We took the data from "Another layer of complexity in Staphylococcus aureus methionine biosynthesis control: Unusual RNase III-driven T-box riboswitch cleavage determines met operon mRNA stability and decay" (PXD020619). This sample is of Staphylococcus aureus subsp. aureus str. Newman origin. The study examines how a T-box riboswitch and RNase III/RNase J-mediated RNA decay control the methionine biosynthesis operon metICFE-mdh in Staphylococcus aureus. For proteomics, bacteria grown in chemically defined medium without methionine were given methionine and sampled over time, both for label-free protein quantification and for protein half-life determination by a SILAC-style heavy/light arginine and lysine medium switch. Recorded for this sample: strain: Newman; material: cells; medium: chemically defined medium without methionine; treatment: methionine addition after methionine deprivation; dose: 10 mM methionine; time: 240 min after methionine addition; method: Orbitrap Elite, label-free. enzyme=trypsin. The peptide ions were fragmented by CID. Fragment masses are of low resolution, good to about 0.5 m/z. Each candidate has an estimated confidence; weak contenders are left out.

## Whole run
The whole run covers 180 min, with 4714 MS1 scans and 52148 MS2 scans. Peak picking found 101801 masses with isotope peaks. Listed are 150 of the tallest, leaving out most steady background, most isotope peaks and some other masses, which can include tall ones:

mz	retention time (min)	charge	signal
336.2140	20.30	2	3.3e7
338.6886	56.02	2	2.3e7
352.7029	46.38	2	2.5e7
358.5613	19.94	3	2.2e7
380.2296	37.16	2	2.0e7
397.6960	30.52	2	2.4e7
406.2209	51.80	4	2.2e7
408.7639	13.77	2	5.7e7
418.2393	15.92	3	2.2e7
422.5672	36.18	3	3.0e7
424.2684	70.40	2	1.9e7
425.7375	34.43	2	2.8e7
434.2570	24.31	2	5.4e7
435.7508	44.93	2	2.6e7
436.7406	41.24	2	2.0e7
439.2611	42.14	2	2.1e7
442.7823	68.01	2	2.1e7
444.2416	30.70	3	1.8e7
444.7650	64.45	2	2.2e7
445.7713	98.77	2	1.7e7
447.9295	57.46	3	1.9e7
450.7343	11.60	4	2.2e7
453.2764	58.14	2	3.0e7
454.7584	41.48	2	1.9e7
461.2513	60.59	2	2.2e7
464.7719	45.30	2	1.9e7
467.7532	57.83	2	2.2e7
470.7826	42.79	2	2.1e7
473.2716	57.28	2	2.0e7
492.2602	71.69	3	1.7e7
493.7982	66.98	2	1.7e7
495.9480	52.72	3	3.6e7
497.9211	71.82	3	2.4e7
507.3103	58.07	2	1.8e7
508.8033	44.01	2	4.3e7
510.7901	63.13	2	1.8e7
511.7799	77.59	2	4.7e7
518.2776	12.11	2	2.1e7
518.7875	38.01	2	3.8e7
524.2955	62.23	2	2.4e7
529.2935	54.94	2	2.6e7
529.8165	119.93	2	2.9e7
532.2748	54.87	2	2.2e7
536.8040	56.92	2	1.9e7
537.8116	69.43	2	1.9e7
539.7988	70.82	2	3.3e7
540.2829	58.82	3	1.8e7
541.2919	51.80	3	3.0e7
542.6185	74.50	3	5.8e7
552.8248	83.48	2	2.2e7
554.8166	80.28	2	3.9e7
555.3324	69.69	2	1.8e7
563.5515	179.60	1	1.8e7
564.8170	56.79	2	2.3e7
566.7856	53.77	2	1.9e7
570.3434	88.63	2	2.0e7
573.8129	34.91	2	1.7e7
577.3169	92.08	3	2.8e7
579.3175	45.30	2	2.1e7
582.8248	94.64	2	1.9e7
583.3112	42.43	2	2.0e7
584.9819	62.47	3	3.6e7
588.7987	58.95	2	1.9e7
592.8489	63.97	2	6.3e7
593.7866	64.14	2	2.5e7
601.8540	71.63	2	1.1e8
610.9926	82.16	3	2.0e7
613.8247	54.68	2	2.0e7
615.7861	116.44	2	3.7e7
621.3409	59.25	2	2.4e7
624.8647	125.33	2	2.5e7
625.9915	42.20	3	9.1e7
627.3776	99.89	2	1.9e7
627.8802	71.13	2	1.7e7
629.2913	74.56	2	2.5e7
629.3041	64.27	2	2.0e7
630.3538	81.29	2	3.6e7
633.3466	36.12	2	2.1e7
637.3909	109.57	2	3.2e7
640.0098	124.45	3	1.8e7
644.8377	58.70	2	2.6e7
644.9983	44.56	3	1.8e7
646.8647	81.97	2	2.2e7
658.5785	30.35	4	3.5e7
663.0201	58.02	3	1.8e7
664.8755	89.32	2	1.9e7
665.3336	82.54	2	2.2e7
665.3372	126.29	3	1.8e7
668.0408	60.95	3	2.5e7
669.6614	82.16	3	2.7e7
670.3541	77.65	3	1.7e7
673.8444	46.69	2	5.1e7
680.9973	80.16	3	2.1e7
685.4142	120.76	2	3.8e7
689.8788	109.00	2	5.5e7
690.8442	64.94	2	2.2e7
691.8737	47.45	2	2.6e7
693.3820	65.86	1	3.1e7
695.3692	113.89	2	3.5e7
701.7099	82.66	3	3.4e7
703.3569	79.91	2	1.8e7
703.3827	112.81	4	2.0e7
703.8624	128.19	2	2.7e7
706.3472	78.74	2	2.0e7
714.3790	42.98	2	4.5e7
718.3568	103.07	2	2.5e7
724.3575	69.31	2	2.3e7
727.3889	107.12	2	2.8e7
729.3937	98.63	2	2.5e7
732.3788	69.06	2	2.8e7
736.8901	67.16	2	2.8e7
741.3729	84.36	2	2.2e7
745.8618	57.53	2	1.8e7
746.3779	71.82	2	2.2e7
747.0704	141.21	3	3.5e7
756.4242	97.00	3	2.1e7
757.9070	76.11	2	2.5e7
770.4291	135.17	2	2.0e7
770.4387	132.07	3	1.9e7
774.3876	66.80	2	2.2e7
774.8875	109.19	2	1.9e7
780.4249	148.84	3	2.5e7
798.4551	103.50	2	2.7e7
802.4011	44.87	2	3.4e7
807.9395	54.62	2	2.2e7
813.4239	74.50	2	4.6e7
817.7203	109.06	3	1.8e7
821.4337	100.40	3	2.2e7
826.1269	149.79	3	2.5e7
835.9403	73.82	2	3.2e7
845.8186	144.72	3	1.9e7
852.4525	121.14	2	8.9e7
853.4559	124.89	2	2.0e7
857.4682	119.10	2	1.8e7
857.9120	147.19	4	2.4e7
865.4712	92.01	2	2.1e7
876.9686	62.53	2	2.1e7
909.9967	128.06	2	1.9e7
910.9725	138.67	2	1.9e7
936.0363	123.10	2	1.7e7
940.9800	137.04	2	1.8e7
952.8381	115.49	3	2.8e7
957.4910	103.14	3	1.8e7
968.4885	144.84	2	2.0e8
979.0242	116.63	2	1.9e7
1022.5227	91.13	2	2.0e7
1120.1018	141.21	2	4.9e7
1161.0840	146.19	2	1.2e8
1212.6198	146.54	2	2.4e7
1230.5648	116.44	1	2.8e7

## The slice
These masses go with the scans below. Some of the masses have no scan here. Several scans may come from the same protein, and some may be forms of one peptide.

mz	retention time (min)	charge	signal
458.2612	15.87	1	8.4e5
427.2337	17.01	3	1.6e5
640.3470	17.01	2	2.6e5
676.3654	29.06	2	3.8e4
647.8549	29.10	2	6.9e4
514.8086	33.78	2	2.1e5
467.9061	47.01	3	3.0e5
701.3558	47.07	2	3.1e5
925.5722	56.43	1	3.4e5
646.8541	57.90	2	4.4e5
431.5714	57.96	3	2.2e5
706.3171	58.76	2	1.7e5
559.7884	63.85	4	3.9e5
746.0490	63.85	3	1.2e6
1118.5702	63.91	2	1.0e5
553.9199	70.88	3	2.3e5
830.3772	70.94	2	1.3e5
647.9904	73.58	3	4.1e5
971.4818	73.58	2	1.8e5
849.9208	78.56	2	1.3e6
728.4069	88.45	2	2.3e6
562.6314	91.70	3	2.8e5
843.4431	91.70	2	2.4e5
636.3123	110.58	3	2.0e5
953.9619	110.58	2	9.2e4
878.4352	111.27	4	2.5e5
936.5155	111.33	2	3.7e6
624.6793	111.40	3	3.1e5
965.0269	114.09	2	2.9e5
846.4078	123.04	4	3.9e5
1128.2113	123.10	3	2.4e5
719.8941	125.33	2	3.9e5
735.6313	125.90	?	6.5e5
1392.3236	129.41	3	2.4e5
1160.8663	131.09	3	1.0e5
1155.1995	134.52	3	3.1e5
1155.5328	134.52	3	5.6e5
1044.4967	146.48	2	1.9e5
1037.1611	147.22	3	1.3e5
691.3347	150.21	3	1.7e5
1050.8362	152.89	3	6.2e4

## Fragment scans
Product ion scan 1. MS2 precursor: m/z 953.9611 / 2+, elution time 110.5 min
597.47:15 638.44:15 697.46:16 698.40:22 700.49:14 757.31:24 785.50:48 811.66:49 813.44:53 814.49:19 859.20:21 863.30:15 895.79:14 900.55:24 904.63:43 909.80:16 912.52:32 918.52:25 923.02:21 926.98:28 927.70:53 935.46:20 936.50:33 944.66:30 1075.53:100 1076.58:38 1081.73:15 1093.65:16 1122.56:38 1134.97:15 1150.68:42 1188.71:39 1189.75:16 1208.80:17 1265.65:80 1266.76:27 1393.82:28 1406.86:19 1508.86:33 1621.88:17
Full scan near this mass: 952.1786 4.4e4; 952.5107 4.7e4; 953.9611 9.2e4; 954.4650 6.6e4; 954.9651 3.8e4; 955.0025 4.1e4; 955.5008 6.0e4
Annotation: 638.44 -> y6+; 785.50 -> y7+ +F; 900.55 -> y8+ +D; 1150.68 -> y10+ +SY; 1265.65 -> y11+ +D; 1393.82 -> y12+ +K; 697.46 -> y12++; 1508.86 -> y13+ +D; 1621.88 -> y14+ +L; 811.66 -> y14++; 904.63 -> y15++ +W; 1122.56 -> b9+; 944.66 -> prec-H2O++; 1266.76 -> y11+ isotope
Potential peptides: {"VWLDKDSYDFSFSGLK": "99%"}
Source protein: tRNA N6-adenosine threonylcarbamoyltransferase (tsaD, A6QIP6)

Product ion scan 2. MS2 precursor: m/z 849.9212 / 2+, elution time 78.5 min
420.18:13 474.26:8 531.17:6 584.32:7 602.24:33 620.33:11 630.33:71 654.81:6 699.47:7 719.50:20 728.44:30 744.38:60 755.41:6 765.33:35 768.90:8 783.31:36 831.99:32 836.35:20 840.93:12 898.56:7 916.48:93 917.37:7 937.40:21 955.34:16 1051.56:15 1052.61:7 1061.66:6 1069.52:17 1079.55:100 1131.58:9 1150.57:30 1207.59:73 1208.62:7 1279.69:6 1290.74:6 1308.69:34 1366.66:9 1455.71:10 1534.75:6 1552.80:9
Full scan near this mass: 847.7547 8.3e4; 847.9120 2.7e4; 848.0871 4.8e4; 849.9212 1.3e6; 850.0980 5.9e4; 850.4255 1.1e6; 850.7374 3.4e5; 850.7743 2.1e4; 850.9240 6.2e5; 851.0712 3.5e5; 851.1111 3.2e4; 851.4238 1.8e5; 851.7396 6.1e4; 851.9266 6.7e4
Annotation: 420.18 -> y4+; 630.33 -> y6+ +PL; 744.38 -> y7+ +N; 916.48 -> y9+ +AT; 1079.55 -> y10+ +Y; 1150.57 -> y11+ +A; 1207.59 -> y12+ +G; 1308.69 -> y13+ +T; 654.81 -> y13++; 1455.71 -> y14+ +F; 728.44 -> y14++; 620.33 -> b7+; 783.31 -> b8+ +Y; 955.34 -> b10+ +AT; 1069.52 -> b11+ +N; 1279.69 -> b13+ +PL; 1366.66 -> b14+ +S; 1552.80 -> b16+ +GE; 898.56 -> y9-H2O+; 1061.66 -> y10-H2O+; 1290.74 -> y13-H2O+; 719.50 -> y14-H2O++; 768.90 -> y15-H2O++; 474.26 -> b5-H2O+; 531.17 -> b6-H2O+; 602.24 -> b7-H2O+; 765.33 -> b8-H2O+; 836.35 -> b9-H2O+; 937.40 -> b10-H2O+; 1051.56 -> b11-H2O+; 1534.75 -> b16-H2O+; 755.41 -> a8+; 840.93 -> prec-H2O++; 917.37 -> y9+ isotope; 1208.62 -> y12+ isotope
Potential peptides: {"SGVFTGAYATNPLSGEK": "99%"}
Source protein: Leucine--tRNA ligase (leuS, A6QHU1)

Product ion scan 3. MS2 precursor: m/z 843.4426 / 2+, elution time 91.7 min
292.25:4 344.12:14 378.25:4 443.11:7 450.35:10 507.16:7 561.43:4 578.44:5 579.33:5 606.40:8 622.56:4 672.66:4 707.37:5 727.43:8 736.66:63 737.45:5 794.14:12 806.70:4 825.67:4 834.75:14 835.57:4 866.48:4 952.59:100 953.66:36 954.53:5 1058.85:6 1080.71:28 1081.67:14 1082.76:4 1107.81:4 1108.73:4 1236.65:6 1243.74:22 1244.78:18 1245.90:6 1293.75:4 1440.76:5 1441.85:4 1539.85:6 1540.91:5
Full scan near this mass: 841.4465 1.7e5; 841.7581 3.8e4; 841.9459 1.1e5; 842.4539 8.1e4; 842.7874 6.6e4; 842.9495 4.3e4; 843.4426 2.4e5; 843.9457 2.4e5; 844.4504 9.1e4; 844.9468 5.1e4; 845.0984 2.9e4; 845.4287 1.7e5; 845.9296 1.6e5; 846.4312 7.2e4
Annotation: 450.35 -> y4+; 579.33 -> y5+ +E; 952.59 -> y8+ +PYI; 1080.71 -> y9+ +K; 1243.74 -> y10+ +Y; 622.56 -> y10++; 736.66 -> y12++ +EV; 794.14 -> y13++ +D; 344.12 -> b3+ +VDE; 606.40 -> b5+ +VY; 1107.81 -> b9+; 1236.65 -> b10+ +E; 1293.75 -> b11+ +G; 1440.76 -> b12+ +F; 1539.85 -> b13+ +V; 561.43 -> y5-H2O+; 727.43 -> y12-H2O++; 578.44 -> a5+; 834.75 -> prec-H2O++; 953.66 -> y8+ isotope; 1081.67 -> y9+ isotope; 1108.73 -> b9+ isotope; 1244.78 -> y10+ isotope; 1441.85 -> b12+ isotope; 1540.91 -> b13+ isotope
Potential peptides: {"VDEVYKPYIEGFVK": "99%"}
Source protein: Leucine--tRNA ligase (leuS, A6QHU1)

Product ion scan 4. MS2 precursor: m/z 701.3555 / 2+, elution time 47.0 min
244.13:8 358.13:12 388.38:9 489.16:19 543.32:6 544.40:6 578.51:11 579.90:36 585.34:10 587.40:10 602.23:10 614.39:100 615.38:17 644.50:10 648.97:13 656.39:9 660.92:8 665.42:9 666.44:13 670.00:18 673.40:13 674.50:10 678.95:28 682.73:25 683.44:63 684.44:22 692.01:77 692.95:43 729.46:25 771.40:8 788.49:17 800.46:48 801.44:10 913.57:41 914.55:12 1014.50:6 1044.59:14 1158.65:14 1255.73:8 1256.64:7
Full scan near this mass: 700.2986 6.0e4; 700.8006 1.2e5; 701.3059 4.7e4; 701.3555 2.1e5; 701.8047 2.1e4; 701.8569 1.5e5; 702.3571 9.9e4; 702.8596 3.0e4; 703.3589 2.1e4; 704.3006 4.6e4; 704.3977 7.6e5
Annotation: 388.38 -> y3+ +KLK; 614.39 -> y5+ +PE; 729.46 -> y6+ +D; 800.46 -> y7+ +A; 913.57 -> y8+ +L; 1044.59 -> y9+ +M; 1158.65 -> y10+ +N; 579.90 -> y10++; 644.50 -> y11++ +E; 244.13 -> b2+ +NE; 358.13 -> b3+ +N; 489.16 -> b4+ +M; 602.23 -> b5+ +L; 673.40 -> b6+ +A; 788.49 -> b7+ +D; 1014.50 -> b9+ +PE; 1255.73 -> b11+ +KL; 585.34 -> b5-NH3+; 656.39 -> b6-NH3+; 771.40 -> b7-NH3+; 692.01 -> prec-H2O++; 615.38 -> y5+ isotope; 801.44 -> y7+ isotope; 914.55 -> y8+ isotope; 1256.64 -> b11+ isotope
Potential peptides: {"NENMLADPEKLK": "99%"}
Source protein: Leucine--tRNA ligase (leuS, A6QHU1)

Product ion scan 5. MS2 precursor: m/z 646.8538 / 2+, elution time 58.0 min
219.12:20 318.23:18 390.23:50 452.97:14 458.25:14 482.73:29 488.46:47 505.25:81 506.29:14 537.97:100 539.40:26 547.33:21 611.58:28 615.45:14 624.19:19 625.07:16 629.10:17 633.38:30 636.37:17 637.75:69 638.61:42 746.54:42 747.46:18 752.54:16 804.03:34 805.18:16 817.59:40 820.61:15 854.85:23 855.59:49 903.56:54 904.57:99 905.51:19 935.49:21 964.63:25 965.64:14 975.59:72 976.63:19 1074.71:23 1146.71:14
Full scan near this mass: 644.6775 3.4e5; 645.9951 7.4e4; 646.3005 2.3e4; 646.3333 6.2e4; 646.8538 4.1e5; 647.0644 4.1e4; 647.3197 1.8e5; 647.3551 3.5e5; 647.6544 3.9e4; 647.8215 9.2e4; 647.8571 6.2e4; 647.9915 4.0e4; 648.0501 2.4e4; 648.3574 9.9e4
Annotation: 390.23 -> y3+ +GWK; 505.25 -> y4+ +N[Deamidated]; 633.38 -> y5+ +K; 746.54 -> y6+ +I; 817.59 -> y7+ +A; 904.57 -> y8+ +S; 452.97 -> y8++; 975.59 -> y9+ +A; 488.46 -> y9++; 1074.71 -> y10+ +V; 537.97 -> y10++; 611.58 -> y11++ +F; 219.12 -> b2+ +AF; 318.23 -> b3+ +V; 547.33 -> b6+ +ASA; 903.56 -> b9+ +IKN[Deamidated]; 1146.71 -> b11+ +GW; 615.45 -> y5-H2O+; 458.25 -> b5-H2O+; 637.75 -> prec-H2O++; 506.29 -> y4+ isotope; 747.46 -> y6+ isotope; 905.51 -> y8+ isotope; 976.63 -> y9+ isotope
Potential peptides: {"AFVASAIKN[Deamidated]GWK": "99%"}
Source protein: pyridoxal kinase (thiD, A0A0H3K777)

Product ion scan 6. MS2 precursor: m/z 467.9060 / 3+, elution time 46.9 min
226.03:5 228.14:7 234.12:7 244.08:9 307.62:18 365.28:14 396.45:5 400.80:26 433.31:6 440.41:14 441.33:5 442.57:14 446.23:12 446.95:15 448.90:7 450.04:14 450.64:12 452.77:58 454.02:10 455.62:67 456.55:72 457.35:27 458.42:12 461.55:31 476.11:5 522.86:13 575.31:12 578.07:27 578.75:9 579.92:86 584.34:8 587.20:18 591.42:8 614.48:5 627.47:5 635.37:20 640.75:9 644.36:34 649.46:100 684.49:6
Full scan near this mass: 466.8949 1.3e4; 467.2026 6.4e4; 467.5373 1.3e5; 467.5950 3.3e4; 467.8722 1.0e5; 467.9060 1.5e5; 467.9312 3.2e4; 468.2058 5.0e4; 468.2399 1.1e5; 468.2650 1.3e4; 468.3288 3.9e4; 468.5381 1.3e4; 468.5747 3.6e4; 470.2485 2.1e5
Same neutral mass as scan 4, at another charge and at about the same time. The peaks in common include that scan's b2+, y5+, y10++ and y11++.
Annotation: 614.48 -> y5+; 365.28 -> y6++ +D; 400.80 -> y7++ +A; 522.86 -> y9++ +ML; 579.92 -> y10++ +N; 644.36 -> y11++ +E; 244.08 -> b2+ +NE; 226.03 -> b2-H2O+; 584.34 -> b5-H2O+
Potential peptides: {"NENMLADPEKLK": "99%"}
Source protein: Leucine--tRNA ligase (leuS, A6QHU1)

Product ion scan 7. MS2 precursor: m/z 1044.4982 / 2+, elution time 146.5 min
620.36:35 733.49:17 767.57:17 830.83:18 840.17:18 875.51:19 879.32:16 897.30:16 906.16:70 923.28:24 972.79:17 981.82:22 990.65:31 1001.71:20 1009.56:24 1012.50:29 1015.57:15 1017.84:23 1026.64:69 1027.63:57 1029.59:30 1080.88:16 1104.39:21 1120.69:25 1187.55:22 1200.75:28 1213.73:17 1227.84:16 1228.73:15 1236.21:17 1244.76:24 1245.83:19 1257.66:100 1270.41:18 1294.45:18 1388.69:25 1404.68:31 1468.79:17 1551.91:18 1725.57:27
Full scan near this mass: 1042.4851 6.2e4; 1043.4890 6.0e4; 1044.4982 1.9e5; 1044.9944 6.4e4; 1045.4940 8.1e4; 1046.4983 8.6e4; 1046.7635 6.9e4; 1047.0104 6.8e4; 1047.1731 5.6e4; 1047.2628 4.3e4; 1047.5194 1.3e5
Annotation: 620.36 -> y5+; 733.49 -> y6+ +I; 875.51 -> y8+ +AA; 990.65 -> y9+ +D; 1200.75 -> y11+ +PL; 1257.66 -> y12+ +G; 1404.68 -> y13+ +M[Oxidation]; 1551.91 -> y14+ +F; 1213.73 -> b10+; 1468.79 -> b13+ +AAI; 767.57 -> y14-H2O++
Potential peptides: {"LYEMFM[Oxidation]GPLDAAIAWSEK": "70%", "LYEM[Oxidation]FMGPLDAAIAWSEK": "30%"}
The fragments leave the site open.
Source protein: Leucine--tRNA ligase (leuS, A6QHU1)

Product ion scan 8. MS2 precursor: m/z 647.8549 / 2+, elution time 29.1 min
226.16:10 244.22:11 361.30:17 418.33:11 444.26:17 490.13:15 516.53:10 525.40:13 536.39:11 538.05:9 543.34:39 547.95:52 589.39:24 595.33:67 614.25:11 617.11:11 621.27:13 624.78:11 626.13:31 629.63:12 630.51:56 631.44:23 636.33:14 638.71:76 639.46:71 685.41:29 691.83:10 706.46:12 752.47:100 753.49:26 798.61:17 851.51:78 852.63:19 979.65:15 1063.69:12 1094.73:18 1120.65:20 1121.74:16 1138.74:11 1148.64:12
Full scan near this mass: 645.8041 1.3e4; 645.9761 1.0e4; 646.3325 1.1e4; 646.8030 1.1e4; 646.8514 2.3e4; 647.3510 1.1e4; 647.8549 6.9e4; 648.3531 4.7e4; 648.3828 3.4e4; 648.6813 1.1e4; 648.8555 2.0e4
Annotation: 589.39 -> y5+; 752.47 -> y6+ +Y; 851.51 -> y7+ +V; 979.65 -> y8+ +K; 1094.73 -> y9+ +D; 547.95 -> y9++; 444.26 -> b4+; 543.34 -> b5+ +V; 706.46 -> b6+ +Y; 1148.64 -> b10+; 525.40 -> b5-H2O+; 1120.65 -> a10+; 638.71 -> prec-H2O++; 753.49 -> y6+ isotope; 852.63 -> y7+ isotope
Potential peptides: {"SLDKVYNQTVK": "99%"}
Source protein: Leucine--tRNA ligase (leuS, A6QHU1)

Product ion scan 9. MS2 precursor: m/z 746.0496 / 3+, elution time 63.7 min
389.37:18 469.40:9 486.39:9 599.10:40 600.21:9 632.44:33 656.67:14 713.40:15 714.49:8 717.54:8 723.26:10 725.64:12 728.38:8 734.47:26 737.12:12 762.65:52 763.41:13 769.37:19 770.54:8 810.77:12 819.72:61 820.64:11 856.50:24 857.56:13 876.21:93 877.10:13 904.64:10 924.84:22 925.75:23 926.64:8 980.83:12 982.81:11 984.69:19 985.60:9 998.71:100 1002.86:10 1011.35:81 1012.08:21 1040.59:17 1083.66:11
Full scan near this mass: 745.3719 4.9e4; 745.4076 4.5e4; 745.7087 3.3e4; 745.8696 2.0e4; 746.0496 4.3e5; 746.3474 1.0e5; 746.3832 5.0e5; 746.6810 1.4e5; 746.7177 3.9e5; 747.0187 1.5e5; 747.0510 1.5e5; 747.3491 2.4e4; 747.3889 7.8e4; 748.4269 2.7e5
Annotation: 389.37 -> y3+ +TLR; 632.44 -> y6+ +GAD; 769.37 -> y7+ +H; 856.50 -> y8+ +S; 984.69 -> y9+ +Q; 1083.66 -> y10+ +V; 599.10 -> y11++ +I; 656.67 -> y12++ +D; 762.65 -> y14++ +PD; 819.72 -> y15++ +N; 876.21 -> y16++ +I; 982.81 -> y18++ +NV; 1011.35 -> y19++ +G; 717.54 -> y20+++ +K; 486.39 -> b5+; 713.40 -> b7+ +IN; 1040.59 -> b10+ +PDD; 734.47 -> b14++; 924.84 -> b18++; 469.40 -> b5-NH3+; 725.64 -> b14-H2O++; 925.75 -> y17++ or b9+; 714.49 -> b7+ isotope; 770.54 -> y7+ isotope; 857.56 -> y8+ isotope; 985.60 -> y9+ isotope
Potential peptides: {"SKGNVINPDDIVQSHGADTLR": "99%"}
Source protein: Leucine--tRNA ligase (leuS, A6QHU1)

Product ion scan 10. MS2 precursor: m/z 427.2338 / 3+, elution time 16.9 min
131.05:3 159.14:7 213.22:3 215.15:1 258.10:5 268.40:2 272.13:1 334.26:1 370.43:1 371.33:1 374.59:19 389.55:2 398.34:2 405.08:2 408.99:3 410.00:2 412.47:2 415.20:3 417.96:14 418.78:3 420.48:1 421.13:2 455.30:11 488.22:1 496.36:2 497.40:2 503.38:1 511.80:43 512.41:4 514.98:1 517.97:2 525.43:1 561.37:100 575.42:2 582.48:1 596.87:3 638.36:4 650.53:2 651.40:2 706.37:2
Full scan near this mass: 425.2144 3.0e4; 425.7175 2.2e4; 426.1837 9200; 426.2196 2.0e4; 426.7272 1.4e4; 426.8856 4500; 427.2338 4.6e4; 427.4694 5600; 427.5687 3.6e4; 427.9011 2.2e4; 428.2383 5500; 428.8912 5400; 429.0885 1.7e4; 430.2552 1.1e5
Annotation: 455.30 -> y7++; 511.80 -> y8++ +I; 561.37 -> y9++ +V; 374.59 -> y9+++; 596.87 -> y10++ +A; 159.14 -> b2+ +SA; 258.10 -> b3+ +V; 131.05 -> a2+
Potential peptides: {"SAVINQLHNQR": "99%"}
Source protein: tRNA N6-adenosine threonylcarbamoyltransferase (tsaD, A6QIP6)

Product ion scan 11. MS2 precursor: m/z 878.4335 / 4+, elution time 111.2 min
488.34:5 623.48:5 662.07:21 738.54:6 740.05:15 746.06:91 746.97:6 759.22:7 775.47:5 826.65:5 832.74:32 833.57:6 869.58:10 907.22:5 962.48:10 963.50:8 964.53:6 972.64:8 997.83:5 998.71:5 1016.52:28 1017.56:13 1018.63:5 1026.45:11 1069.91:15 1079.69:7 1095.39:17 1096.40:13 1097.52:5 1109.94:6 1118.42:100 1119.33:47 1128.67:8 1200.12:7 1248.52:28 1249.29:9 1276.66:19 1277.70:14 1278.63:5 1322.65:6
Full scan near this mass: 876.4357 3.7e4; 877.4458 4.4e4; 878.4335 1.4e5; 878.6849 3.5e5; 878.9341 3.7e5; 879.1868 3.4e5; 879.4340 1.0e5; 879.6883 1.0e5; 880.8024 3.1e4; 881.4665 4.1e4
Annotation: 488.34 -> y4+; 775.47 -> y7+ +ATD; 1322.65 -> y12+; 662.07 -> y12++; 962.48 -> y18++; 1069.91 -> y21++ +SGA; 1118.42 -> y22++ +P; 746.06 -> y22+++; 832.74 -> y24+++ +PY; 623.48 -> b5+; 738.54 -> b6+ +D; 869.58 -> b7+ +M; 1016.52 -> b8+ +F; 1276.66 -> b10+ +PY; 1095.39 -> b20++; 1026.45 -> b19++ or y20++; 1248.52 -> y24++ or a10+; 1017.56 -> b8+ isotope; 1277.70 -> b10+ isotope
Potential peptides: {"KFYALDMFPYPSGAGLHVGHPEGYTATDIISR": "90%"}
Source protein: Leucine--tRNA ligase (leuS, A6QHU1)

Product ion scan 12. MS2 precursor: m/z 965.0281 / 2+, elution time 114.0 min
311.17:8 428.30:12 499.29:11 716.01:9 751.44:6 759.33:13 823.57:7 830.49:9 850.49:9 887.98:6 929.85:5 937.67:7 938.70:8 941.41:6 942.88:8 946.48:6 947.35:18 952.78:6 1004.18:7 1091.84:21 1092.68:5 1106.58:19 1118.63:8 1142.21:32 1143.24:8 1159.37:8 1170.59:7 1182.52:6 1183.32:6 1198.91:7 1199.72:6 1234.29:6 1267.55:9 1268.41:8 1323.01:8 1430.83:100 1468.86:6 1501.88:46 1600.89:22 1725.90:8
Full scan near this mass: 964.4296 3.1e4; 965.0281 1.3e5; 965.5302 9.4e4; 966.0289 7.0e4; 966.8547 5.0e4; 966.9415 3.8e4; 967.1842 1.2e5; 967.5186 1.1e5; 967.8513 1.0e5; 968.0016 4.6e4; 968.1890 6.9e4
Annotation: 759.33 -> y8+; 830.49 -> y9+ +A; 1106.58 -> y11+ +FE; 1430.83 -> y14+ +PNL; 716.01 -> y14++; 1501.88 -> y15+ +A; 751.44 -> y15++; 1600.89 -> y16+ +V; 850.49 -> y17++ +V; 428.30 -> b4+; 499.29 -> b5+ +A; 823.57 -> b8+ +PNL; 1170.59 -> b11+ +FEA; 1468.86 -> b14+ +GQL; 1725.90 -> b17+ +SGL; 941.41 -> y10-H2O+; 311.17 -> b3-H2O+
Potential peptides: {"[Carbamidomethyl]-ATVVAPNLFEAGQLSGLGK": "65%", "other": "35%"}
Source protein: pyridoxal kinase (thiD, A0A0H3K777), if the peptide is right

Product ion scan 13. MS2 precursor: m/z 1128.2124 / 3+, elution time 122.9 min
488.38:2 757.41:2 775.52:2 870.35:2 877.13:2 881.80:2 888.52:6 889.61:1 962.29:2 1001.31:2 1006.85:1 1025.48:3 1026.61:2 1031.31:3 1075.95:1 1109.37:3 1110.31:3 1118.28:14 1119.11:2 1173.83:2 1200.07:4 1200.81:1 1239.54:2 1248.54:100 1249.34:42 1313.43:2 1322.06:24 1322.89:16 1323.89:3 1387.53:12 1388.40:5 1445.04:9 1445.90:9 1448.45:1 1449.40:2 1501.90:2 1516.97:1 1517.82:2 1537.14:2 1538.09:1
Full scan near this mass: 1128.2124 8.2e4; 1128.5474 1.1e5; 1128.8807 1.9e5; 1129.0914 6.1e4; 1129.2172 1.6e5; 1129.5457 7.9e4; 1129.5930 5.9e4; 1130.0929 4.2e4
Against scan 11, the neutral mass is about 128.09 Da lighter. Shared peaks include that scan's y4+, y7+, y18++ and y22++. Moved by the same mass, divided by the ion's charge: scan 11's b8+ to 888.52 (b7+ here), b20++ to 1031.31 (b19++ here).
Annotation: 488.38 -> y4+; 775.52 -> y7+ +ATD; 877.13 -> y16++; 962.29 -> y18++ +GL; 1118.28 -> y22++; 1248.54 -> y24++ +PY; 1322.06 -> y25++ +F; 881.80 -> y25+++; 1387.53 -> y26++ +M; 1445.04 -> y27++ +D; 888.52 -> b7+; 1517.82 -> b14+; 1031.31 -> b19++; 1109.37 -> y22-H2O++; 889.61 -> b7+ isotope
Potential peptides: {"FYALDMFPYPSGAGLHVGHPEGYTATDIISR": "90%"}
Source protein: Leucine--tRNA ligase (leuS, A6QHU1)

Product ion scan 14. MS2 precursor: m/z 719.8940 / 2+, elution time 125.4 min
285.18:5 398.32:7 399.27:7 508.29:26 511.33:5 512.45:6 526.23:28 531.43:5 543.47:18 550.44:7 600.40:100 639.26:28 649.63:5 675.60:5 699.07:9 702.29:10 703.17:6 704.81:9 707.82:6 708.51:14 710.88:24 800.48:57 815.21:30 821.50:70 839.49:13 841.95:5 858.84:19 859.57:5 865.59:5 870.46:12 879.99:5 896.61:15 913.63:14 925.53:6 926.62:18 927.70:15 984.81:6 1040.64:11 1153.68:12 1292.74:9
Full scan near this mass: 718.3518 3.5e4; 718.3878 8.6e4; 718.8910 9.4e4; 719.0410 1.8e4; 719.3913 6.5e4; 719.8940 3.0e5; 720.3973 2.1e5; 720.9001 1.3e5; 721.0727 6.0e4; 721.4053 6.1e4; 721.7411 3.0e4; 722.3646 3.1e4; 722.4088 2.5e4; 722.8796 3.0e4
Annotation: 543.47 -> y5+; 600.40 -> y6+ +G; 800.48 -> y8+ +SI; 913.63 -> y9+ +L; 984.81 -> y10+ +A; 526.23 -> b5+; 639.26 -> b6+ +L; 839.49 -> b8+ +SI; 1292.74 -> b13+; 508.29 -> b5-H2O+; 708.51 -> b7-H2O+; 821.50 -> b8-H2O+; 896.61 -> b9+ or y9-NH3+; 710.88 -> prec-H2O++
Potential peptides: {"[Gln->pyro-Glu]-QLETALSIGPDAIK": "90%"}
Source protein: pyridoxal kinase (thiD, A0A0H3K777)

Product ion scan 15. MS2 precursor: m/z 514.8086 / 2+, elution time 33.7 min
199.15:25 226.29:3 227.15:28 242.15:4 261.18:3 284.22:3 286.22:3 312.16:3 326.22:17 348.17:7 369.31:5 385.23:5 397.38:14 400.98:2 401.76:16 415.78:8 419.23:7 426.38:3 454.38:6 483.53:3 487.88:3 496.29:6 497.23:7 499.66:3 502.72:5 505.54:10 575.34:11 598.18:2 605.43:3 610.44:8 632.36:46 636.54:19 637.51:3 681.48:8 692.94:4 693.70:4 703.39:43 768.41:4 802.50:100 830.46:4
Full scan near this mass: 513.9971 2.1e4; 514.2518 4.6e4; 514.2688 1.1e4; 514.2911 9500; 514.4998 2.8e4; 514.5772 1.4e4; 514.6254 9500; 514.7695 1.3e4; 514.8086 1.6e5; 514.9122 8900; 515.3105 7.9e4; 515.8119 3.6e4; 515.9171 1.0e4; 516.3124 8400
Annotation: 261.18 -> y2+ +NK; 348.17 -> y3+ +S; 419.23 -> y4+ +A; 575.34 -> y6+ +GV; 632.36 -> y7+ +G; 703.39 -> y8+ +A; 802.50 -> y9+ +V; 401.76 -> y9++; 227.15 -> b2+ +LI; 326.22 -> b3+ +V; 397.38 -> b4+ +A; 454.38 -> b5+ +G; 610.44 -> b7+ +GV; 681.48 -> b8+ +A; 768.41 -> b9+ +S; 199.15 -> a2+; 369.31 -> a4+; 426.38 -> a5+; 505.54 -> prec-H2O++
Potential peptides: {"LIVAGGVASNK": "99%"}
Source protein: tRNA N6-adenosine threonylcarbamoyltransferase (tsaD, A6QIP6)

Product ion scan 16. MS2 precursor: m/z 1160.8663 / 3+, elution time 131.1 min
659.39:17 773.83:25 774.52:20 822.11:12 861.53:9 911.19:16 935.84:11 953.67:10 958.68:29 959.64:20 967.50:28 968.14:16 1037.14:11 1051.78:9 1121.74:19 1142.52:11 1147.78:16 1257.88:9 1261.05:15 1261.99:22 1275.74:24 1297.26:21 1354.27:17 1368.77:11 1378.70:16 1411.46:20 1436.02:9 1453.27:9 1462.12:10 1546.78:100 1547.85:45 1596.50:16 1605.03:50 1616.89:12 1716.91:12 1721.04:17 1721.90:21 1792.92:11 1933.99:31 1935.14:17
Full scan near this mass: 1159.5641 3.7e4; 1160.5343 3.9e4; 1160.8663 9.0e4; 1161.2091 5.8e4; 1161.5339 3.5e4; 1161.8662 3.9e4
Annotation: 659.39 -> y6+; 774.52 -> y7+ +D; 958.68 -> y9+ +AL; 1121.74 -> y10+ +Y; 1378.70 -> y12+ +EQ; 1546.78 -> y14+ +PA; 1716.91 -> y16+ +GL; 1436.02 -> y26++; 1616.89 -> b14+; 911.19 -> b16++ +FG; 1933.99 -> b17+ +L; 967.50 -> b17++; 1051.78 -> b19++ +PA; 1261.99 -> b22++ +EQY; 1297.26 -> b23++ +A; 1411.46 -> b25++ +LD; 1462.12 -> b26++ +T; 1605.03 -> b29++ +GND; 773.83 -> b13++ or y14++; 1547.85 -> y14+ isotope
Potential peptides: {"M[Oxidation]QGYNVLHPMGWDAFGLPAEQYALDTGNDPR with an M+1 precursor": "95%"}
Source protein: Leucine--tRNA ligase (leuS, A6QHU1)

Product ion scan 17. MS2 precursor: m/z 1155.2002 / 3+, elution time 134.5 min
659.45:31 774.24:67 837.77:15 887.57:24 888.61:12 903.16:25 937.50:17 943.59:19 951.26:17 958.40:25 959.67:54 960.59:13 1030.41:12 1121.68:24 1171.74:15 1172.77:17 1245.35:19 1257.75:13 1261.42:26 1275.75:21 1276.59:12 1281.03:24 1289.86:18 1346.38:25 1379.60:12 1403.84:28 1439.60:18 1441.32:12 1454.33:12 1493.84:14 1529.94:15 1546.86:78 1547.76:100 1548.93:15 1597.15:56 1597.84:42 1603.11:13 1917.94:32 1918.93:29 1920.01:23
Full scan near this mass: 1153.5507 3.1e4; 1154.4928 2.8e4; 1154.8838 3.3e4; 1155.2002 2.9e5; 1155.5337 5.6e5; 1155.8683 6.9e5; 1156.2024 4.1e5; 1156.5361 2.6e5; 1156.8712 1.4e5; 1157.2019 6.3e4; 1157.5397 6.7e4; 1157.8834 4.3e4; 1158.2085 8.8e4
Annotation: 659.45 -> y6+; 887.57 -> y8+ +LD; 1121.68 -> y10+ +YA; 1546.86 -> y14+; 774.24 -> y14++; 1261.42 -> y23++; 1603.11 -> y29++; 943.59 -> b8+; 1171.74 -> b10+ +PM; 903.16 -> b16++; 1917.94 -> b17+ +L; 959.67 -> b17++; 1597.15 -> b29++; 888.61 -> y8+ isotope; 1918.93 -> b17+ isotope
Potential peptides: {"MQGYNVLHPMGWDAFGLPAEQYALDTGNDPR": "90%"}
Source protein: Leucine--tRNA ligase (leuS, A6QHU1)

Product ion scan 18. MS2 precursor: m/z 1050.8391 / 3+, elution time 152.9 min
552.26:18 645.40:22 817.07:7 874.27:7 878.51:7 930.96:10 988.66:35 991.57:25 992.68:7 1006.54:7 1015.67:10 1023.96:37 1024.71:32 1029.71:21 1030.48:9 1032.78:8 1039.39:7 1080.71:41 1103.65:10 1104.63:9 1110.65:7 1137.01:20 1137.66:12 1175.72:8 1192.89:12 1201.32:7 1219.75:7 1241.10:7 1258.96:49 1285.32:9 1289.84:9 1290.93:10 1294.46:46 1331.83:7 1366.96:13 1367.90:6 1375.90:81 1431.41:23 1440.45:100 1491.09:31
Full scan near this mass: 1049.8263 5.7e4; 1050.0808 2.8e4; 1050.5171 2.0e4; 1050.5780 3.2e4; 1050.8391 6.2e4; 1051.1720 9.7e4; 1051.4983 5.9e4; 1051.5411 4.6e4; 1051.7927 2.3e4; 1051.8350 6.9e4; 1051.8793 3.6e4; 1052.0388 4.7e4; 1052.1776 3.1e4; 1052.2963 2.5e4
Annotation: 1006.54 -> y8+; 1103.65 -> y9+ +P; 552.26 -> y9++; 1289.84 -> y10+ +W; 645.40 -> y10++; 817.07 -> y13++ +DLD; 930.96 -> y15++ +LD; 988.66 -> y16++ +D; 1023.96 -> y17++ +A; 1080.71 -> y18++ +L; 1137.01 -> y19++ +L; 1201.32 -> y20++ +Q; 1258.96 -> y21++ +D; 1294.46 -> y22++ +A; 1375.90 -> y23++ +Y; 1440.45 -> y24++ +E; 1491.09 -> y25++ +T; 878.51 -> b7+; 991.57 -> b8+ +L; 1175.72 -> b10+ +LA; 1290.93 -> b11+ +D; 874.27 -> b15++; 1285.32 -> y22-H2O++; 1366.96 -> y23-H2O++; 1431.41 -> y24-H2O++; 992.68 -> b8+ isotope
Potential peptides: {"[Carbamidomethyl]-ITEYADQLLADLDDLDWPESLKDMQR": "75%", "ITE[Carbamidomethyl]YADQLLADLDDLDWPESLKDMQR": "5%", "other": "20%"}
The fragments leave the site open.
Source protein: Leucine--tRNA ligase (leuS, A6QHU1), if the peptide is right

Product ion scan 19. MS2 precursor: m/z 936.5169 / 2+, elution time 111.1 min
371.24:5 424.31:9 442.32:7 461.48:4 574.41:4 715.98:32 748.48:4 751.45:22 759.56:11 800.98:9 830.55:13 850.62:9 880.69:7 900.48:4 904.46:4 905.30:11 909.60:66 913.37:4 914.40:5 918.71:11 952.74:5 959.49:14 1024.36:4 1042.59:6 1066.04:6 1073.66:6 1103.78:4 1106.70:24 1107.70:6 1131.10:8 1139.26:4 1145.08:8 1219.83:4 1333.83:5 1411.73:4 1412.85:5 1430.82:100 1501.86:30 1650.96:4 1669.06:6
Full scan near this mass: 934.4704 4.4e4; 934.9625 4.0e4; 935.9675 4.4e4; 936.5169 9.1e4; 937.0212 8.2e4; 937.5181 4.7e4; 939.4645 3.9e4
Annotation: 461.48 -> y5+; 574.41 -> y6+ +L; 759.56 -> y8+ +GQ; 830.55 -> y9+ +A; 959.49 -> y10+ +E; 1106.70 -> y11+ +F; 1219.83 -> y12+ +L; 1333.83 -> y13+ +N; 1430.82 -> y14+ +P; 715.98 -> y14++; 1501.86 -> y15+ +A; 751.45 -> y15++; 800.98 -> y16++ +V; 850.62 -> y17++ +V; 371.24 -> b4+; 442.32 -> b5+ +A; 1042.59 -> b10+; 1411.73 -> b14+; 1669.06 -> b17+ +SGL; 1412.85 -> y14-H2O+; 424.31 -> b5-H2O+; 748.48 -> b8-H2O+; 1650.96 -> b17-H2O+; 1107.70 -> y11+ isotope
Potential peptides: {"ATVVAPNLFEAGQLSGLGK": "99%"}
Source protein: pyridoxal kinase (thiD, A0A0H3K777)

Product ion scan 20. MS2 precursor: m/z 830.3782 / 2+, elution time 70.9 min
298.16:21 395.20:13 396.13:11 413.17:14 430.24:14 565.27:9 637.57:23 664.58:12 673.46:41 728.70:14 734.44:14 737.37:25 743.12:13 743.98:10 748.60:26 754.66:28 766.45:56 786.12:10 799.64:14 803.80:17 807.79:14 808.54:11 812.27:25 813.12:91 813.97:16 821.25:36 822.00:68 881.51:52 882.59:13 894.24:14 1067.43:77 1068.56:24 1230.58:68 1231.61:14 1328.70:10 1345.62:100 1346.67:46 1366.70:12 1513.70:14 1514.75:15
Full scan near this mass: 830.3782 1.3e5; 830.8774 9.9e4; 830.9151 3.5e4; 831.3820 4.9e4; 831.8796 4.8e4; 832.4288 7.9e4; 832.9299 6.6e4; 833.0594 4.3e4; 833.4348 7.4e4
Annotation: 395.20 -> y3+ +TFK; 637.57 -> y5+ +NK; 766.45 -> y6+ +E; 881.51 -> y7+ +D; 1067.43 -> y8+ +W; 1230.58 -> y9+ +Y; 1345.62 -> y10+ +D; 673.46 -> y10++; 737.37 -> y11++ +Q; 430.24 -> b3+ +WQD; 894.24 -> b6+ +YWD; 1366.70 -> b10+; 1513.70 -> b11+ +F; 1328.70 -> y10-NH3+; 298.16 -> b2-NH3+; 413.17 -> b3-NH3+; 565.27 -> a4+; 821.25 -> prec-H2O++; 882.59 -> y7+ isotope; 1068.56 -> y8+ isotope; 1231.61 -> y9+ isotope; 1346.67 -> y10+ isotope; 1514.75 -> b11+ isotope
Potential peptides: {"WQDYWDENKTFK": "99%"}
Source protein: Leucine--tRNA ligase (leuS, A6QHU1)

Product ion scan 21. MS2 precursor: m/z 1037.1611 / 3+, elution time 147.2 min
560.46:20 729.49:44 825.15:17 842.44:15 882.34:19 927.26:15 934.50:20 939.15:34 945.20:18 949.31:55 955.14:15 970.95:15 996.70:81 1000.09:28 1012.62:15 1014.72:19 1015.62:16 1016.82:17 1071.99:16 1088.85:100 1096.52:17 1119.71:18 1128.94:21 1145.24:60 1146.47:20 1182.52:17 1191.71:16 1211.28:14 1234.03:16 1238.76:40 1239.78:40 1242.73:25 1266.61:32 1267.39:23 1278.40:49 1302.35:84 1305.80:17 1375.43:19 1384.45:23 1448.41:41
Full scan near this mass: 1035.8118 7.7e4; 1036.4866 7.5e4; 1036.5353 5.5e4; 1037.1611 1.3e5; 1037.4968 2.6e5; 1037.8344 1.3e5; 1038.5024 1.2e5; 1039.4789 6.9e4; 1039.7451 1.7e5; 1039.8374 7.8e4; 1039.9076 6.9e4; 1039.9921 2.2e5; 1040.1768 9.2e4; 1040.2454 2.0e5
Annotation: 1119.71 -> y9+; 1305.80 -> y10+ +W; 825.15 -> y13++ +DLD; 882.34 -> y14++ +D; 939.15 -> y15++ +L; 996.70 -> y16++ +D; 1088.85 -> y18++ +LA; 1145.24 -> y19++ +L; 1266.61 -> y21++ +DQ; 1302.35 -> y22++ +A; 1448.41 -> y24++ +EY; 934.50 -> b8+; 560.46 -> y9++ or b5-H2O+
Potential peptides: {"ITEYADQLLADLDDLDWPESLKDM[Oxidation]QR": "90%"}
Source protein: Leucine--tRNA ligase (leuS, A6QHU1)

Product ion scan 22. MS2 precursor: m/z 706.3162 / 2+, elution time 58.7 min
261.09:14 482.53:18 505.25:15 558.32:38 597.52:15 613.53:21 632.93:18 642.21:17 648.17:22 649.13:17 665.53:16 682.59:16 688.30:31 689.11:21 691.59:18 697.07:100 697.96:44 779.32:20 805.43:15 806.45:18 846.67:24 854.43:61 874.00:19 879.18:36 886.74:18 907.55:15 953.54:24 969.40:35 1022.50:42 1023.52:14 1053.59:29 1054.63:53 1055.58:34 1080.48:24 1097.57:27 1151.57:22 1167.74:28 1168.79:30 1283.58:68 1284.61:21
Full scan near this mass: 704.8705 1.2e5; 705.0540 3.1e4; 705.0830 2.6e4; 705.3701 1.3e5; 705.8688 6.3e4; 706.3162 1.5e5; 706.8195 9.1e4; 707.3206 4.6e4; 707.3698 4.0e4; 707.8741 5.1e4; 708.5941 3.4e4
Annotation: 261.09 -> y2+ +NK; 505.25 -> y4+ +DE; 854.43 -> y6+ +YW; 969.40 -> y7+ +D; 1097.57 -> y8+ +Q; 1283.58 -> y9+ +W; 558.32 -> b4+; 907.55 -> b6+ +YW; 1022.50 -> b7+ +D; 1151.57 -> b8+ +E; 1080.48 -> y8-NH3+; 697.07 -> prec-H2O++; 1023.52 -> b7+ isotope; 1284.61 -> y9+ isotope
Potential peptides: {"KWQDYWDENK": "99%"}
Source protein: Leucine--tRNA ligase (leuS, A6QHU1)

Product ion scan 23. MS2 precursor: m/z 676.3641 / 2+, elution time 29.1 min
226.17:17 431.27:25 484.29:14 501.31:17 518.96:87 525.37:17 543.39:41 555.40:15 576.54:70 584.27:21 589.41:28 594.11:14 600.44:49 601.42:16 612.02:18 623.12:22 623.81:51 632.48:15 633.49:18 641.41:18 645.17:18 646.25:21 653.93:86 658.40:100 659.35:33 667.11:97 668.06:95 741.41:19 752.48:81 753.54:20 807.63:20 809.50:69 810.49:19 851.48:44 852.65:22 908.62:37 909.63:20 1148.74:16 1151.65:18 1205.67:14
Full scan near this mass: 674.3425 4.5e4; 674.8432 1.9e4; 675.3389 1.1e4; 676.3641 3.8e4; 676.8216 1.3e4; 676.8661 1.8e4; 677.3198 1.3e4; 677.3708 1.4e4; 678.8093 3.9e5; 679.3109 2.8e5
Compared with scan 8, the neutral mass is about 57.02 Da heavier. The peaks in common include scan 8's y5+, y6+ and y7+. Moved by the same mass, divided by the ion's charge: scan 8's b4+ to 501.31, b5+ to 600.44, b10+ to 1205.67, y9+ to 1151.65, y9++ to 576.54.
Annotation: 589.41 -> y5+; 752.48 -> y6+ +Y; 851.48 -> y7+ +V; 518.96 -> y8++ +K[Carbamidomethyl]; 1151.65 -> y9+ +D; 576.54 -> y9++; 501.31 -> b4+; 600.44 -> b5+ +V; 1205.67 -> b10+; 484.29 -> b4-NH3+; 667.11 -> prec-H2O++; 601.42 -> b5+ isotope; 753.54 -> y6+ isotope; 852.65 -> y7+ isotope
Potential peptides: {"SLDK[Carbamidomethyl]VYNQTVK": "60%", "SLD[Carbamidomethyl]KVYNQTVK": "10%", "other": "30%"}
The fragments leave the site open.
Source protein: Leucine--tRNA ligase (leuS, A6QHU1), if the peptide is right

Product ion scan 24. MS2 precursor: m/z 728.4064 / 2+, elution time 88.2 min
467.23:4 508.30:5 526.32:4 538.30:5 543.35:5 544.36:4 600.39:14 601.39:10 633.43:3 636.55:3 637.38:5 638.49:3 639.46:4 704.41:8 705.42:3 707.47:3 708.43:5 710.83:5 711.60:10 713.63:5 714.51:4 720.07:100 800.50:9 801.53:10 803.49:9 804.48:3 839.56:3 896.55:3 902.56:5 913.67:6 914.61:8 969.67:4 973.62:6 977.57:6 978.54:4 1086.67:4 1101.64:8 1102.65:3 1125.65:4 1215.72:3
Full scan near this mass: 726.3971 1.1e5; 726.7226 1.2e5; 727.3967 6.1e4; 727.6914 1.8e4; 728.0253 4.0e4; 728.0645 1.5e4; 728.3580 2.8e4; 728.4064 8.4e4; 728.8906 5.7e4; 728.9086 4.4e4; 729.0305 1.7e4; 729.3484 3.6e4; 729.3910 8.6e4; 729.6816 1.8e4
Annotation: 600.39 -> y6+; 713.63 -> y7+ +I; 800.50 -> y8+ +S; 1125.65 -> b11+; 639.46 -> b6-NH3+; 839.56 -> b8-NH3+
Potential peptides: {"QLETALSIGPDAIK": "90%"}
Source protein: pyridoxal kinase (thiD, A0A0H3K777)

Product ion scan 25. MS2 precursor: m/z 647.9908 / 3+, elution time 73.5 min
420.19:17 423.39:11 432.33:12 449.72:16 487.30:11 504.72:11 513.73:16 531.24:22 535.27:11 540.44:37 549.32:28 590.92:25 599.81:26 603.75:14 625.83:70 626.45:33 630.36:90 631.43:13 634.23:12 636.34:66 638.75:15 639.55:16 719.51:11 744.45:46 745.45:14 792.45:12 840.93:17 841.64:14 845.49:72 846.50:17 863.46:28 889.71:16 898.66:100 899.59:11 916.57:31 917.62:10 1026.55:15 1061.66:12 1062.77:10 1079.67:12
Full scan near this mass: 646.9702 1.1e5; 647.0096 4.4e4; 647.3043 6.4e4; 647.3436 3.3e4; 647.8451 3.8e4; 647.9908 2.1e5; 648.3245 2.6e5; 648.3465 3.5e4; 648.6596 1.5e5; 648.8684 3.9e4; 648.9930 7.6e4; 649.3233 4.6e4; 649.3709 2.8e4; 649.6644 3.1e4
Against scan 2, the neutral mass is about 243.12 Da heavier. Recurring here: scan 2's y4+, y6+, y7+, y9+ and y10+. Moved by the same mass: that scan's b7+ to 863.46 (b9+ here), b8+ to 1026.55 (b10+ here).
Annotation: 420.19 -> y4+; 630.36 -> y6+ +PL; 744.45 -> y7+ +N; 845.49 -> y8+ +T; 916.57 -> y9+ +A; 1079.67 -> y10+ +Y; 540.44 -> y10++; 487.30 -> b5+; 634.23 -> b6+ +F; 792.45 -> b8+ +TG; 863.46 -> b9+ +A; 432.33 -> b9++; 1026.55 -> b10+ +Y; 513.73 -> b10++; 549.32 -> b11++ +A; 599.81 -> b12++ +T; 898.66 -> b18++; 719.51 -> y14-H2O++; 590.92 -> b12-H2O++; 889.71 -> b18-H2O++; 423.39 -> y8++ or b9-H2O++; 631.43 -> y6+ isotope; 745.45 -> y7+ isotope; 846.50 -> y8+ isotope; 917.62 -> y9+ isotope
Potential peptides: {"DKSGVFTGAYATNPLSGEK": "99%"}
Source protein: Leucine--tRNA ligase (leuS, A6QHU1)

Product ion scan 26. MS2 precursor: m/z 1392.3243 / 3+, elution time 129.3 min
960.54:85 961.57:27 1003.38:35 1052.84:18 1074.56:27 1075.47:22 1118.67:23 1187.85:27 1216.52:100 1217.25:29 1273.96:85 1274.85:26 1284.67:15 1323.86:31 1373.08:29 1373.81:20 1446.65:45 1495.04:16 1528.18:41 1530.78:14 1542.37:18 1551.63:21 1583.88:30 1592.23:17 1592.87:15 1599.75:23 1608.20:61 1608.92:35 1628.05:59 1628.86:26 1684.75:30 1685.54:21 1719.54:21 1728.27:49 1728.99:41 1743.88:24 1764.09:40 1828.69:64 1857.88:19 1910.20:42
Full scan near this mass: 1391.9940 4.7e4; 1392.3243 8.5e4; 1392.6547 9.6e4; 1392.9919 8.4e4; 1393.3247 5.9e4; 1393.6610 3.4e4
Annotation: 960.54 -> y9+; 1052.84 -> y19++; 1118.67 -> y20++ +M; 1216.52 -> y22++ +PV; 1323.86 -> y24++ +VD; 1373.08 -> y25++ +V; 1446.65 -> y26++ +F; 1528.18 -> y27++ +Y; 1592.23 -> y28++ +Q; 1628.05 -> y29++ +A; 1684.75 -> y30++ +N; 1728.27 -> y31++ +S; 1764.09 -> y32++ +A; 1828.69 -> y33++ +E; 1910.20 -> y34++ +Y; 1743.88 -> b16+; 1608.20 -> b29++; 1719.54 -> y31-H2O++; 1273.96 -> y34+++ or y23++; 961.57 -> y9+ isotope
Potential peptides: {"AGEVYEASNAQYFVVDPVMVC[Carbamidomethyl]KGEDEVLN[Deamidated]PGNTEAMIK": "25%", "other": "75%"}
Source protein: pyridoxal kinase (thiD, A0A0H3K777), if the peptide is right

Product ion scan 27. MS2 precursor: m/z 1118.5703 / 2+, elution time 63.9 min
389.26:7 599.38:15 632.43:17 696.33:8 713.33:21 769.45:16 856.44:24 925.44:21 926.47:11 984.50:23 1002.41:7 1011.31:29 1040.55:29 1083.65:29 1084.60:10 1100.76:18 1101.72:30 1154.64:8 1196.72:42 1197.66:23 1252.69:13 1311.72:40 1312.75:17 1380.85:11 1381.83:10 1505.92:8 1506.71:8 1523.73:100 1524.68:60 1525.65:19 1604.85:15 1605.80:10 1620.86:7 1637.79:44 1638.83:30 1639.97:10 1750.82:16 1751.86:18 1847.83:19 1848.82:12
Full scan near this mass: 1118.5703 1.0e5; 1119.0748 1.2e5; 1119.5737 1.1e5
The same neutral mass as scan 9, in a different charge state and at about the same time. The peaks in common include that scan's b10+, y3+, y6+, y7+, y8+, y9+, y10+ and y19++.
Annotation: 389.26 -> y3+ +TLR; 632.43 -> y6+ +GAD; 769.45 -> y7+ +H; 856.44 -> y8+ +S; 984.50 -> y9+ +Q; 1083.65 -> y10+ +V; 1196.72 -> y11+ +I; 1311.72 -> y12+ +D; 1523.73 -> y14+ +PD; 1637.79 -> y15+ +N; 1750.82 -> y16+ +I; 1011.31 -> y19++ +GNV; 599.38 -> b6+; 713.33 -> b7+ +N; 925.44 -> b9+ +PD; 1040.55 -> b10+ +D; 1252.69 -> b12+ +IV; 1380.85 -> b13+ +Q; 1604.85 -> b15+ +SH; 1847.83 -> b18+ +GAD; 1620.86 -> y15-NH3+; 696.33 -> b7-NH3+; 926.47 -> b9+ isotope; 1084.60 -> y10+ isotope; 1197.66 -> y11+ isotope; 1312.75 -> y12+ isotope; 1381.83 -> b13+ isotope; 1524.68 -> y14+ isotope; 1605.80 -> b15+ isotope; 1638.83 -> y15+ isotope; 1751.86 -> y16+ isotope; 1848.82 -> b18+ isotope
Potential peptides: {"SKGNVINPDDIVQSHGADTLR": "99%"}
Source protein: Leucine--tRNA ligase (leuS, A6QHU1)

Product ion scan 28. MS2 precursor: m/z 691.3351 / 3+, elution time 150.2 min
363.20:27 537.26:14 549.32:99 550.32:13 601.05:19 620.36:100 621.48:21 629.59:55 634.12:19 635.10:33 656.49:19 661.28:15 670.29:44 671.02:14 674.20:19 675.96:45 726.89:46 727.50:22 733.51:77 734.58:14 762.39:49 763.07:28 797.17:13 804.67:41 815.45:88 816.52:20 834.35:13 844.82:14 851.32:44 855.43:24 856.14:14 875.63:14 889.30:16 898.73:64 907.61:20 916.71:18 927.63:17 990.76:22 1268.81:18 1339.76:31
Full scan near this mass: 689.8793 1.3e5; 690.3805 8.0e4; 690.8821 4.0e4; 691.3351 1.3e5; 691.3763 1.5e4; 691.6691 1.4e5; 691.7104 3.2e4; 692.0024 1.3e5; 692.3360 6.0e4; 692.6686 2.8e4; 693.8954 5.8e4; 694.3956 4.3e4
Annotation: 363.20 -> y3+ +SEK; 549.32 -> y4+ +W; 620.36 -> y5+ +A; 733.51 -> y6+ +I; 804.67 -> y7+ +A; 875.63 -> y8+ +A; 990.76 -> y9+ +D; 601.05 -> y11++ +PL; 629.59 -> y12++ +G; 834.35 -> y15++ +MFM; 898.73 -> y16++ +E; 537.26 -> b4+; 815.45 -> b6+ +FM; 1268.81 -> b11+; 635.10 -> b11++; 1339.76 -> b12+ +A; 670.29 -> b12++; 726.89 -> b13++ +I; 762.39 -> b14++ +A; 656.49 -> a5+; 550.32 -> y4+ isotope; 621.48 -> y5+ isotope; 734.58 -> y6+ isotope; 816.52 -> b6+ isotope
Potential peptides: {"LYEMFMGPLDAAIAWSEK": "99%"}
Source protein: Leucine--tRNA ligase (leuS, A6QHU1)

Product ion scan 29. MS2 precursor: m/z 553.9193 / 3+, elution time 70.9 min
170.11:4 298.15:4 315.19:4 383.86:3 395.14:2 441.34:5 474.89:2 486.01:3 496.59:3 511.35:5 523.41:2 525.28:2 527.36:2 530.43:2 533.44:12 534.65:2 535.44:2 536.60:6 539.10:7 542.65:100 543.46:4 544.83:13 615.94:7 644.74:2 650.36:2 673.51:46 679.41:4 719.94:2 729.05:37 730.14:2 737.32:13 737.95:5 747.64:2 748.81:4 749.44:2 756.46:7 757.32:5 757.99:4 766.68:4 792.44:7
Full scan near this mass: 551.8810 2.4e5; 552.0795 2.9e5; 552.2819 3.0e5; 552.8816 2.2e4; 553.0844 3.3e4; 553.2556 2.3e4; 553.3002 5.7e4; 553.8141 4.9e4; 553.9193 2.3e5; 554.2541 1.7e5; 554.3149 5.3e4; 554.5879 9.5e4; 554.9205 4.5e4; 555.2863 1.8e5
The same neutral mass as scan 20, at another charge and at about the same time. The peaks in common include that scan's y3+, y10++ and y11++.
Annotation: 395.14 -> y3+ +TFK; 523.41 -> y4+ +K; 383.86 -> y6++ +EN; 441.34 -> y7++ +D; 615.94 -> y9++ +YW; 673.51 -> y10++ +D; 737.32 -> y11++ +Q; 315.19 -> b2+ +WQ; 298.15 -> b2-NH3+
Potential peptides: {"WQDYWDENKTFK": "99%"}
Source protein: Leucine--tRNA ligase (leuS, A6QHU1)

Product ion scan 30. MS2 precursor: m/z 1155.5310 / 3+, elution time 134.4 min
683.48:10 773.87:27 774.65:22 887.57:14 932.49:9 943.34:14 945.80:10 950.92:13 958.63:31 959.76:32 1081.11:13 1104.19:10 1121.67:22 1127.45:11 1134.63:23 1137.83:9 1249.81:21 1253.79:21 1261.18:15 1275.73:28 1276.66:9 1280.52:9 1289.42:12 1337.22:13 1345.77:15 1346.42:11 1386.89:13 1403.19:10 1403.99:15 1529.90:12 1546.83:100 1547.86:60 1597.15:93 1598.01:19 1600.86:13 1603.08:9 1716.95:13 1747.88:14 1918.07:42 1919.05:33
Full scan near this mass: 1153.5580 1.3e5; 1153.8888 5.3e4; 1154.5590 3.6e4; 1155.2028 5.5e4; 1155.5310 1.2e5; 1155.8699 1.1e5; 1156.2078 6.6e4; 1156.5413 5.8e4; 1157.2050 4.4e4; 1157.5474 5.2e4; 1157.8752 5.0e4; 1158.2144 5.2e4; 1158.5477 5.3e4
Annotation: 887.57 -> y8+; 958.63 -> y9+ +A; 1121.67 -> y10+ +Y; 1249.81 -> y11+ +Q; 1546.83 -> y14+ +PAE; 1716.95 -> y16+ +GL; 932.49 -> y17++ +F; 1261.18 -> y23++; 1603.08 -> y29++; 1529.90 -> b13+; 1600.86 -> b14+ +A; 1747.88 -> b15+ +F; 1918.07 -> b17+ +GL; 959.76 -> b17++; 1253.79 -> b22++; 1289.42 -> b23++ +A; 1345.77 -> b24++ +L; 1403.19 -> b25++ +D; 1597.15 -> b29++; 1547.86 -> y14+ isotope; 1919.05 -> b17+ isotope
Potential peptides: {"MQGYNVLHPMGWDAFGLPAEQYALDTGNDPR with an M+1 precursor": "75%", "MQGYN[Deamidated]VLHPMGWDAFGLPAEQYALDTGNDPR": "5%", "other": "20%"}
The 1 Da shift has two readings: isotope or deamidation.
Source protein: Leucine--tRNA ligase (leuS, A6QHU1), if the peptide is right

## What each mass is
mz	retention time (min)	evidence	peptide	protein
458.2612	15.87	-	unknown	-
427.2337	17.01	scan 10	SAVINQLHNQR	tsaD
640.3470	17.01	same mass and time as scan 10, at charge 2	SAVINQLHNQR	tsaD
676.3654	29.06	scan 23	SLDK[Carbamidomethyl]VYNQTVK (uncertain)	leuS, if the peptide is right
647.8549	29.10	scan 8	SLDKVYNQTVK	leuS
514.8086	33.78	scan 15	LIVAGGVASNK	tsaD
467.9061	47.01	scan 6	NENMLADPEKLK	leuS
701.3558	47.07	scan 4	NENMLADPEKLK	leuS
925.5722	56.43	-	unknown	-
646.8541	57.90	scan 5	AFVASAIKN[Deamidated]GWK	thiD
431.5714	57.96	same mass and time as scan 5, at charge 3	AFVASAIKN[Deamidated]GWK	thiD
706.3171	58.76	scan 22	KWQDYWDENK	leuS
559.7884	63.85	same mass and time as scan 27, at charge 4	SKGNVINPDDIVQSHGADTLR	leuS
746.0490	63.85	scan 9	SKGNVINPDDIVQSHGADTLR	leuS
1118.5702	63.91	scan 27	SKGNVINPDDIVQSHGADTLR	leuS
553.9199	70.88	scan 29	WQDYWDENKTFK	leuS
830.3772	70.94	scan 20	WQDYWDENKTFK	leuS
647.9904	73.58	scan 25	DKSGVFTGAYATNPLSGEK	leuS
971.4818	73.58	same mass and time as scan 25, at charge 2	DKSGVFTGAYATNPLSGEK	leuS
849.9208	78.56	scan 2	SGVFTGAYATNPLSGEK	leuS
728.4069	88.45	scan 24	QLETALSIGPDAIK	thiD
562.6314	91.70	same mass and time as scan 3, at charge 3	VDEVYKPYIEGFVK	leuS
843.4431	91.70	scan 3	VDEVYKPYIEGFVK	leuS
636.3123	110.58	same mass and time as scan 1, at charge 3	VWLDKDSYDFSFSGLK	tsaD
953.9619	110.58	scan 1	VWLDKDSYDFSFSGLK	tsaD
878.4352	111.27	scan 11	KFYALDMFPYPSGAGLHVGHPEGYTATDIISR	leuS
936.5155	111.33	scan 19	ATVVAPNLFEAGQLSGLGK	thiD
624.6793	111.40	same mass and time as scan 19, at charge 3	ATVVAPNLFEAGQLSGLGK	thiD
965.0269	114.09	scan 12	[Carbamidomethyl]-ATVVAPNLFEAGQLSGLGK (uncertain)	thiD, if the peptide is right
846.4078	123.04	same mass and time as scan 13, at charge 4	FYALDMFPYPSGAGLHVGHPEGYTATDIISR	leuS
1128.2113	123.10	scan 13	FYALDMFPYPSGAGLHVGHPEGYTATDIISR	leuS
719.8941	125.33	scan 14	[Gln->pyro-Glu]-QLETALSIGPDAIK	thiD
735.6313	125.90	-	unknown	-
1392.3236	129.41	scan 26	AGEVYEASNAQYFVVDPVMVC[Carbamidomethyl]KGEDEVLN[Deamidated]PGNTEAMIK (only a guess)	thiD, if the peptide is right
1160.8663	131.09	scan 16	M[Oxidation]QGYNVLHPMGWDAFGLPAEQYALDTGNDPR with an M+1 precursor	leuS
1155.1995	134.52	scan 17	MQGYNVLHPMGWDAFGLPAEQYALDTGNDPR	leuS
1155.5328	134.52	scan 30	MQGYNVLHPMGWDAFGLPAEQYALDTGNDPR with an M+1 precursor (uncertain)	leuS, if the peptide is right
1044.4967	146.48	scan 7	LYEMFM[Oxidation]GPLDAAIAWSEK (site uncertain)	leuS
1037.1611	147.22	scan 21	ITEYADQLLADLDDLDWPESLKDM[Oxidation]QR	leuS
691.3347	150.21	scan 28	LYEMFMGPLDAAIAWSEK	leuS
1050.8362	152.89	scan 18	[Carbamidomethyl]-ITEYADQLLADLDDLDWPESLKDMQR (uncertain)	leuS, if the peptide is right

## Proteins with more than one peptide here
- Scans 1, 10 and 15: 3 peptides of tRNA N6-adenosine threonylcarbamoyltransferase (tsaD, A6QIP6). These scans cover residues 202-228 and 267-277 of its 341 residues.
- Scans 2, 3, 4, 6, 7, 8, 9, 11, 13, 16, 17, 20, 21, 22, 25, 27, 28 and 29: 13 peptides of Leucine--tRNA ligase (leuS, A6QHU1). These scans cover residues 12-24, 33-64, 68-98, 195-220, 300-318, 509-520, 581-619, 653-663 and 691-704 of its 805 residues. Scans 18, 23 and 30 may belong here too.
- Scans 5, 14, 19 and 24: 3 peptides of pyridoxal kinase (thiD, A0A0H3K777). These scans cover residues 64-77, 133-151 and 239-250 of its 276 residues. Scans 12 and 26 may belong here too.